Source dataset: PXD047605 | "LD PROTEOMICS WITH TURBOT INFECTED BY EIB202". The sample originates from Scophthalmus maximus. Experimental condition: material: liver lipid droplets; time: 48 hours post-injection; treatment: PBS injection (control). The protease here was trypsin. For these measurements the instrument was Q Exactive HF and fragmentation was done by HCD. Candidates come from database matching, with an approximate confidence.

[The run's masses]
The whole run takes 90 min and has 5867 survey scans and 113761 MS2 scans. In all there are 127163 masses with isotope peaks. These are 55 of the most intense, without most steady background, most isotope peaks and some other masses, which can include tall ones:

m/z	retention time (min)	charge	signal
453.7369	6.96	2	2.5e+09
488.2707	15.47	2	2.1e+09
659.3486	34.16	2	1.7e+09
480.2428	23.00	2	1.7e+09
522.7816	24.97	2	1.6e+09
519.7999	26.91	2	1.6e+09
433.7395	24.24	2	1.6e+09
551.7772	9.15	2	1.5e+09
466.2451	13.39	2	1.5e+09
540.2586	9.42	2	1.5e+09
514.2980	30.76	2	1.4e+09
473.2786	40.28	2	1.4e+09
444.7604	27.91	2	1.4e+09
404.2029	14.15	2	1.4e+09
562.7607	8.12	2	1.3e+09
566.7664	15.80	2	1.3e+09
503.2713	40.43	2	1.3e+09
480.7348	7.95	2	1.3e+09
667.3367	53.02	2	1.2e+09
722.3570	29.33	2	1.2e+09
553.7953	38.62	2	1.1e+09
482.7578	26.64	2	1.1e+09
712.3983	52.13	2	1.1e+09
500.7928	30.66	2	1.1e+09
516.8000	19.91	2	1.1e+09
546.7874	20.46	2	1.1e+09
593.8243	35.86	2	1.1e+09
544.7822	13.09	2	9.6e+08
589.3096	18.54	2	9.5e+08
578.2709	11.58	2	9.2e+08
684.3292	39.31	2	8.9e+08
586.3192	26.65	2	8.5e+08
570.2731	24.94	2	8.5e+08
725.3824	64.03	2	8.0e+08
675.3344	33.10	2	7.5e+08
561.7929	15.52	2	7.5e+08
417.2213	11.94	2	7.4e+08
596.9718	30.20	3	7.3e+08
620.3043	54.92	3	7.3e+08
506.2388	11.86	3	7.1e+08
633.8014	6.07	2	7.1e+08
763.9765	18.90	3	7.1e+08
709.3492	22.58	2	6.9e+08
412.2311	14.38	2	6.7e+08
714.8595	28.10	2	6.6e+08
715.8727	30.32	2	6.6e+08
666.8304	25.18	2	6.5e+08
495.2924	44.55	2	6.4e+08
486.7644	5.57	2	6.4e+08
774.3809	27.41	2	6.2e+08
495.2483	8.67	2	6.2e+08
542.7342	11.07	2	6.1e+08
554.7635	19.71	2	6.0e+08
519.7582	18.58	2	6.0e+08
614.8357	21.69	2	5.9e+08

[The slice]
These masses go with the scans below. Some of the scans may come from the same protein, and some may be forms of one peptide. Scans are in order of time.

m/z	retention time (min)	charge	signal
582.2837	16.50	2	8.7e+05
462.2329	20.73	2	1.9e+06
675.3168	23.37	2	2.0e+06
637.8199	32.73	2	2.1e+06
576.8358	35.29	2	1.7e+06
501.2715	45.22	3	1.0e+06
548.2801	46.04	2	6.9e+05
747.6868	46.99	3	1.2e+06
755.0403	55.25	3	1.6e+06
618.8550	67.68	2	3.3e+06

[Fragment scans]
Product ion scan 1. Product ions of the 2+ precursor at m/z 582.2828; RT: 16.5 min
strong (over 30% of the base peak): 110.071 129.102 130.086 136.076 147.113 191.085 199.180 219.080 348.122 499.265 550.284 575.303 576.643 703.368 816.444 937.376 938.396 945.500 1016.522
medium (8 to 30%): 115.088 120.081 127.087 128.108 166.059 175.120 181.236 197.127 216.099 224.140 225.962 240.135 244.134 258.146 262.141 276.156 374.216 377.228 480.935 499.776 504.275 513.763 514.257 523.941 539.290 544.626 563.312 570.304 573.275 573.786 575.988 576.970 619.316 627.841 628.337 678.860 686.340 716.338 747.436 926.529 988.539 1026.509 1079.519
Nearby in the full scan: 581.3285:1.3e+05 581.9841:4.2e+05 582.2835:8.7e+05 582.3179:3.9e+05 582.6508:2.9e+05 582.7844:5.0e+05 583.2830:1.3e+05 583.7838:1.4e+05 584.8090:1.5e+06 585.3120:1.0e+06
Candidate peptides:
  M[+15.9949]AEIQAELDK (prob. 0.99)
Ion assignments: {"y1-H2O": 129.10, "y1-NH3": 130.09, "y1": 147.11, "a2": 191.09, "b2": 219.08, "y2": 262.14, "b3": 348.12, "y4": 504.28, "precursor-CH4SO++": 550.28, "precursor-H2O++": 573.28, "y5": 575.30, "y6-NH3": 686.34, "y6": 703.37, "y7": 816.44, "y8": 945.50, "y9": 1016.52}

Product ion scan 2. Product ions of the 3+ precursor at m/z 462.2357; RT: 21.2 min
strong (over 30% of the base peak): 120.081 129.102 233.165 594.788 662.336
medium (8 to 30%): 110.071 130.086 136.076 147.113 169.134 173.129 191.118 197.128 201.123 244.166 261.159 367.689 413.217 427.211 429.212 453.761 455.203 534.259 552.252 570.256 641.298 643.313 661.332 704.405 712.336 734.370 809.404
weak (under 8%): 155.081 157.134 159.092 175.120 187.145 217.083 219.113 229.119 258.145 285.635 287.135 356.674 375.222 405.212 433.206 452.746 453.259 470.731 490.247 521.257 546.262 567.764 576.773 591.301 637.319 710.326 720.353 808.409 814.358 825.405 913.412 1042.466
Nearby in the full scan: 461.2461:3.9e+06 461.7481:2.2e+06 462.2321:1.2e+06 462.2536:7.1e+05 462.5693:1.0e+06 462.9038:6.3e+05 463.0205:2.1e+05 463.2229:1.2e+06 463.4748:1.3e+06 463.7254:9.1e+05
Candidate peptides:
  VPPGYHPFDVEK (prob. 0.99)
Ion assignments: {"immonium H": 110.07, "immonium F": 120.08, "y1-H2O": 129.10, "y1-NH3": 130.09, "immonium Y": 136.08, "y1": 147.11, "a2": 169.13, "b2": 197.13, "y2-H2O": 258.15, "y6++": 367.69, "y3": 375.22, "y7-H2O++": 427.21, "y11+++": 429.21, "internal-PGYH": 455.20, "y4": 490.25, "y9++": 546.26, "internal-PPGYH": 552.25, "y10++": 594.79, "y5": 637.32, "y11++": 643.31, "y6": 734.37}
Further peaks fit a co-eluting peptide: KFEEFQTDLAAHEER/4 at m/z 463.22, with y1 175.12, b3 405.21, y3 433.21, b4 534.26, y5 641.30, y6 712.34

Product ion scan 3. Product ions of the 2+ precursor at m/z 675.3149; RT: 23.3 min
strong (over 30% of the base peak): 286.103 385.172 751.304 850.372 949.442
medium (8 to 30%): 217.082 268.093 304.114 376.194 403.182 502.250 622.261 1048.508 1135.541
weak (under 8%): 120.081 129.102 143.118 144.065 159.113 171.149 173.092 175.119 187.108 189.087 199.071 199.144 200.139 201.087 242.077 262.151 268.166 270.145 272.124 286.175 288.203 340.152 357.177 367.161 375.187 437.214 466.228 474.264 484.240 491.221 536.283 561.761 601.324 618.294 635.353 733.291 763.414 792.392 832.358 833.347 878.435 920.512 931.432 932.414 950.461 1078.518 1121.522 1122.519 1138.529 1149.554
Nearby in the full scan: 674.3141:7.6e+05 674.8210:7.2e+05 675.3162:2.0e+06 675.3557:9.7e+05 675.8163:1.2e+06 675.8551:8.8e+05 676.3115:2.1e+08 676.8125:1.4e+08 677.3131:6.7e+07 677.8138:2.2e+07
Candidate peptides:
  AEAEADQVVFDR (prob. 0.90)
Ion assignments: {"immonium F": 120.08, "a2": 173.09, "y1": 175.12, "b2": 201.09, "b3": 272.12, "y3": 437.21, "y4": 536.28, "y5": 635.35, "y6": 763.41, "y7": 878.44, "y9": 1078.52, "y10": 1149.55}
Further peaks fit a co-eluting peptide: DTSVVVEMDNSR/2 at m/z 676.31, with b2 217.08, y2 262.15, b3 304.11, y3 376.19, b4 403.18, y4 491.22, b5 502.25, b6 601.32, y5 622.26, y6 751.30, y7 850.37, y8 949.44, y9 1048.51, y10 1135.54

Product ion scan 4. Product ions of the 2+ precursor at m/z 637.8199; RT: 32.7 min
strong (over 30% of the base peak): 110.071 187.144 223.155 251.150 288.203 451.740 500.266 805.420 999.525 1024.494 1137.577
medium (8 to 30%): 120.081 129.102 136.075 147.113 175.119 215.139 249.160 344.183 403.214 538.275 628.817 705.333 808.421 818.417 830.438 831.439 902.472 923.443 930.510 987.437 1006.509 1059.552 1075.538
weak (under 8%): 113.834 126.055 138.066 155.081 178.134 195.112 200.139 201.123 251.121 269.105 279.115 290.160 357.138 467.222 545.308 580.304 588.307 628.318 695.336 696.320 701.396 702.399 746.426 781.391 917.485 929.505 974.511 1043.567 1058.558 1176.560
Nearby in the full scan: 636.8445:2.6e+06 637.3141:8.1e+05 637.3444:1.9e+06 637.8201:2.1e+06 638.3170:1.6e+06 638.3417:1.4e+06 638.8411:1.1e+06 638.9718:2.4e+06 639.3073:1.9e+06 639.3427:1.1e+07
Candidate peptides:
  HITDLYEDLR (prob. 0.99)
Ion assignments: {"immonium H": 110.07, "immonium Y": 136.08, "y1": 175.12, "a2": 223.16, "b2": 251.15, "y2": 288.20, "b4": 467.22, "b5": 580.30, "precursor-H2O++": 628.82, "y5": 695.34, "y6": 808.42, "y7": 923.44, "b8": 987.44, "y8": 1024.49, "y9": 1137.58}
Further peaks fit a co-eluting peptide: TLEVEIEQGVR/2 at m/z 636.84, with b2 215.14, b3 344.18, y5 588.31, y6 701.40, y7 830.44, y8 929.51

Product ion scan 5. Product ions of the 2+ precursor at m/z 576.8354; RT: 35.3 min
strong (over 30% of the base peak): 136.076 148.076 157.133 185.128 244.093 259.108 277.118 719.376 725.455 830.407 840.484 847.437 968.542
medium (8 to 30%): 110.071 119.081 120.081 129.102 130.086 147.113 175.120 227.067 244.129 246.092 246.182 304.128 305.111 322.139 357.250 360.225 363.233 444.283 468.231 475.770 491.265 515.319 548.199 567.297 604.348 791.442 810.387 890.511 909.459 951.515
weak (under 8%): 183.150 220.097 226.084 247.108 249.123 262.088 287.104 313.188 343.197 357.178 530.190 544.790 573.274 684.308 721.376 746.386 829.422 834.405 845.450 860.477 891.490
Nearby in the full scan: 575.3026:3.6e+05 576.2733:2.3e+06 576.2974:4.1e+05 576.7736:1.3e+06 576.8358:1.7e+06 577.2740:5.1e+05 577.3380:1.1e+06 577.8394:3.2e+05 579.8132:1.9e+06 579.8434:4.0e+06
Candidate peptides:
  ALQDPIASPLK (prob. 0.99)
Ion assignments: {"y1-H2O": 129.10, "y1-NH3": 130.09, "y1": 147.11, "a2": 157.13, "b2": 185.13, "b3": 313.19, "internal-LQD": 357.18, "y3": 357.25, "y7++": 363.23, "y4": 444.28, "y9-H2O++": 475.77, "y5": 515.32, "y7": 725.46, "y8": 840.48, "y9-NH3": 951.52, "y9": 968.54}

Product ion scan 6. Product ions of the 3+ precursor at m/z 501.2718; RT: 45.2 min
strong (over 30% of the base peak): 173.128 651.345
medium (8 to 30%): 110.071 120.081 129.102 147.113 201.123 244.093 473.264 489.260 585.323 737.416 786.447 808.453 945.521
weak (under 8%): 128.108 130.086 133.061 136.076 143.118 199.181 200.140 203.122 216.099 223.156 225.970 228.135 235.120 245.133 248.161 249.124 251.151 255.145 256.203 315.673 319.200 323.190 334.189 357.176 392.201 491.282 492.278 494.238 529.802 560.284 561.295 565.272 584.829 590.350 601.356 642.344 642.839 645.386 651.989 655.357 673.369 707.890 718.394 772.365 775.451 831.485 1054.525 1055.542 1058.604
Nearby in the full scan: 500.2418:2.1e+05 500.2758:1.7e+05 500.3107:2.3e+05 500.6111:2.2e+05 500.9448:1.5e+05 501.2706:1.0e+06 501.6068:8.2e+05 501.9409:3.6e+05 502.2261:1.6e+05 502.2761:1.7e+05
Candidate peptides:
  SLDQLHAFVTAATK (prob. 0.99)
Ion assignments: {"immonium H": 110.07, "immonium F": 120.08, "y1-H2O": 129.10, "y1-NH3": 130.09, "y1": 147.11, "a2": 173.13, "b2": 201.12, "internal-DQ-CO": 216.10, "internal-LH-CO": 223.16, "internal-DQ": 244.09, "y2": 248.16, "internal-LH": 251.15, "y3": 319.20, "internal-LDQ": 357.18, "y9++": 473.26, "y5": 491.28, "internal-DQLH": 494.24, "y10++": 529.80, "y11-H2O++": 584.83, "y11-NH3++": 585.32, "y6": 590.35, "y12-H2O++": 642.34, "y12-NH3++": 642.84, "y12++": 651.35, "y13++": 707.89, "y7": 737.42, "y8": 808.45, "y9": 945.52, "y10": 1058.60}

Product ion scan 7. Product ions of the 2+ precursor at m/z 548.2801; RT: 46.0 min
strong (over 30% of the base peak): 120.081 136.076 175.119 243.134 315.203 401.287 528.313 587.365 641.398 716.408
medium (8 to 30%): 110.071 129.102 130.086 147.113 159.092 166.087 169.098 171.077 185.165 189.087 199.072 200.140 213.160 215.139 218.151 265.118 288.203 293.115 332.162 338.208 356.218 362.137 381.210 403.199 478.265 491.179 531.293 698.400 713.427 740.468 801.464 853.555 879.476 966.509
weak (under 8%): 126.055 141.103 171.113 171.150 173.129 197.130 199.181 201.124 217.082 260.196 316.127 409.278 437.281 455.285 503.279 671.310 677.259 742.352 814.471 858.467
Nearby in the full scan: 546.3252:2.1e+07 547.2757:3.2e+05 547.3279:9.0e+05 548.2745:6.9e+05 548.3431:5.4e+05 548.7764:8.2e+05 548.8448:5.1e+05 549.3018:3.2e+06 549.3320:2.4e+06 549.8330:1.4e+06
Candidate peptides:
  ESYEWLIR (prob. 0.99)
Ion assignments: {"immonium Y": 136.08, "immonium W": 159.09, "y1": 175.12, "a2": 189.09, "b2-H2O": 199.07, "b2": 217.08, "y2": 288.20, "b3-H2O": 362.14, "y3": 401.29, "b4-H2O": 491.18, "y4": 587.37, "b5-H2O": 677.26, "y5-H2O": 698.40, "y5": 716.41, "y6": 879.48, "y7": 966.51}
Further peaks fit a co-eluting peptide: ELLVIGGVPAK/2 at m/z 548.34, with y1 147.11, y2 218.15, b2 243.13, y3 315.20, b3 356.22, b4 455.29, y6 528.31, y7 641.40, y8 740.47, y9 853.56

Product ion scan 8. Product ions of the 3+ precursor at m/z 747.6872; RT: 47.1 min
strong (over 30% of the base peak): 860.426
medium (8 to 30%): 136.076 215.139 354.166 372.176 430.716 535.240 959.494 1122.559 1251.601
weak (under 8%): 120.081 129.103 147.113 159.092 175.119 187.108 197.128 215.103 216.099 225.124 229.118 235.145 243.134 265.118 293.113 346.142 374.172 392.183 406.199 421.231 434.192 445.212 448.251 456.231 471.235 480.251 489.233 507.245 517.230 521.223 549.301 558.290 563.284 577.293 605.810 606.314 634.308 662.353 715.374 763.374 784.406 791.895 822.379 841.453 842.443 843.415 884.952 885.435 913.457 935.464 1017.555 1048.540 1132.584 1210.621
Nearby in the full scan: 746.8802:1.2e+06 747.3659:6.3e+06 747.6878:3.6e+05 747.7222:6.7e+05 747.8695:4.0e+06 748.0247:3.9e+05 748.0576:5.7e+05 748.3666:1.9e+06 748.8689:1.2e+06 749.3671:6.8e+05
Candidate peptides:
  VDAGEWGSDLPTVESQLGSHR with an M+1 precursor (prob. 0.90)
Ion assignments: {"immonium W": 159.09, "y1": 175.12, "a2": 187.11, "b2": 215.10, "y4": 456.23, "y11++": 605.81, "y11++ 13C": 606.31, "y12++": 662.35, "y14++": 763.37, "y7": 784.41, "y15++": 791.90, "y8": 913.46, "y11": 1210.62}

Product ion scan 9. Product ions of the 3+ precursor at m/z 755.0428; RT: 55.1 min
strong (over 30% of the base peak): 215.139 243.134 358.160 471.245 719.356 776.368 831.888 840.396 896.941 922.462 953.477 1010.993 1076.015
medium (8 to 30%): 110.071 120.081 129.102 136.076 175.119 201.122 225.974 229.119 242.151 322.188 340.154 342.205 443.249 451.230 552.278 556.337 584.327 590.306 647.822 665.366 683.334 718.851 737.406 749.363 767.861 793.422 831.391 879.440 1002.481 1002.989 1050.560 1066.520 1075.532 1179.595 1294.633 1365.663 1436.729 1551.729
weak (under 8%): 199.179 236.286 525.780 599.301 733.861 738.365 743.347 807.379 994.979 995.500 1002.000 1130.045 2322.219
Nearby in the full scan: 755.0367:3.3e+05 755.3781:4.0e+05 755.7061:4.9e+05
Candidate peptides:
  LEDLLQDAADEKEQLTEFR (prob. 0.99)
Ion assignments: {"immonium F": 120.08, "y1": 175.12, "internal-DL-CO": 201.12, "a2": 215.14, "internal-DL": 229.12, "internal-LQ": 242.15, "b2": 243.13, "y2": 322.19, "b3-H2O": 340.15, "internal-DLL": 342.21, "b3": 358.16, "a4": 443.25, "y3": 451.23, "b4": 471.25, "y8++": 525.78, "y4": 552.28, "a5": 556.34, "b5": 584.33, "y9++": 590.31, "y10++": 647.82, "y5": 665.37, "y11++": 683.33, "y12++": 718.85, "y12++ 13C": 719.36, "precursor-NH3+++": 749.36, "y13-NH3++": 767.86, "y13++": 776.37, "y6": 793.42, "y14-H2O++": 831.39, "y14-NH3++": 831.89, "y14++": 840.40, "y15++": 896.94, "y7": 922.46, "y16++": 953.48, "y17-H2O++": 1002.00, "y17-NH3++": 1002.48, "y17-NH3++ 13C": 1002.99, "y17++": 1010.99, "y8": 1050.56, "y9": 1179.60, "y10": 1294.63, "y11": 1365.66, "y13": 1551.73}

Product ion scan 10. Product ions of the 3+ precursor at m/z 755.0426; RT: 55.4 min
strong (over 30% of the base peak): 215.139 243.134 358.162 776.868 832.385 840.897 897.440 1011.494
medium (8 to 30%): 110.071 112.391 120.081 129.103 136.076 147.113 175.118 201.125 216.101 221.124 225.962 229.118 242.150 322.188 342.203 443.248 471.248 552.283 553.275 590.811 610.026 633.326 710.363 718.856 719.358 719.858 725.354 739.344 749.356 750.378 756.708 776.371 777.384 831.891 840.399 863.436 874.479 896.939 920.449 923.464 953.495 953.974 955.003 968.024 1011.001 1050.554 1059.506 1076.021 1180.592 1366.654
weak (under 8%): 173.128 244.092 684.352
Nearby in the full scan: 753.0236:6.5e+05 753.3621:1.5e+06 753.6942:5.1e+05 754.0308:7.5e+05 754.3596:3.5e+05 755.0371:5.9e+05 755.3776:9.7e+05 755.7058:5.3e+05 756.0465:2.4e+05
Same precursor as scan 9 and at about the same time. Recurring here: scan 9's y4, y8, y12++, y13++, y14++, y15++, y16++ and y17++.
Candidate peptides:
  LEDLLQDAADEKEQLTEFR (prob. 0.99)
Ion assignments: {"immonium F": 120.08, "y1": 175.12, "a2": 215.14, "b2": 243.13, "y2": 322.19, "internal-DLL": 342.20, "b3": 358.16, "a4": 443.25, "b4": 471.25, "y4": 552.28, "y12++": 718.86, "y12++ 13C": 719.36, "y12++ 13C2": 719.86, "precursor-NH3+++": 749.36, "y13++": 776.37, "y14-NH3++": 831.89, "y14++": 840.40, "y15++": 896.94, "y16++": 953.50, "y17++": 1011.00, "y8": 1050.55}

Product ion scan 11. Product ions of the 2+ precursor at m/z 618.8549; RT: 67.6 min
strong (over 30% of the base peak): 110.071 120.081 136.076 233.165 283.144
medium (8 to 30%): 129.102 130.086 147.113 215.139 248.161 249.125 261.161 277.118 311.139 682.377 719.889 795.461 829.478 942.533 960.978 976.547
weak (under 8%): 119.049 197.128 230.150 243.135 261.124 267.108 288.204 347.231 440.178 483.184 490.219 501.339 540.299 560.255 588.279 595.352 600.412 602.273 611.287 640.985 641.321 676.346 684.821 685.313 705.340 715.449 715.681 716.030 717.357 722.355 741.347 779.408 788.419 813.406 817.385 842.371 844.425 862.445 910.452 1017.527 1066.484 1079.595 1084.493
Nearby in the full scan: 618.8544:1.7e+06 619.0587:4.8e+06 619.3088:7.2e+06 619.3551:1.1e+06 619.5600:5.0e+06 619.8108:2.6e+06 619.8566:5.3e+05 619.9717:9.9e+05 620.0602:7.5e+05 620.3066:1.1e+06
Candidate peptides:
  FLFNDVQLLK (prob. 0.99)
Ion assignments: {"immonium F": 120.08, "y1-H2O": 129.10, "y1-NH3": 130.09, "y1": 147.11, "a2": 233.17, "b2": 261.16, "y4": 501.34, "y5": 600.41, "y7": 829.48, "y8": 976.55}
Further peaks fit a co-eluting peptide: YFEITDEHPYVHFLSTFVTK/4 at m/z 619.06, with y2 248.16, b2 311.14, y3 347.23, y6 682.38, y7 795.46, y8 942.53, y9 1079.60

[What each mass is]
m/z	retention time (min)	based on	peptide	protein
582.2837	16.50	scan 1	M[+15.9949]AEIQAELDK	pleca
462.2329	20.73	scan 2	VPPGYHPFDVEK	pleca
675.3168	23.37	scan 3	AEAEADQVVFDR	pleca
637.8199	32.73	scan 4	HITDLYEDLR	pleca
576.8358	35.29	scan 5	ALQDPIASPLK	pleca
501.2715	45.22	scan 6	SLDQLHAFVTAATK	pleca
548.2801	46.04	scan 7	ESYEWLIR	pleca
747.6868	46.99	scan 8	VDAGEWGSDLPTVESQLGSHR with an M+1 precursor	pleca
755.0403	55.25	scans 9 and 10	LEDLLQDAADEKEQLTEFR	pleca
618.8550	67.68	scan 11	FLFNDVQLLK	pleca

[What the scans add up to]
- Scans 1, 2, 3, 4, 5, 6, 7, 8, 9, 10 and 11: 10 peptides of Plectin (pleca, A0A8D3DEN5). These scans cover residues 229-238, 524-535, 618-627, 722-742, 788-801, 934-952, 1311-1322, 1388-1395, 1465-1475 and 1536-1545 of its 4737 residues.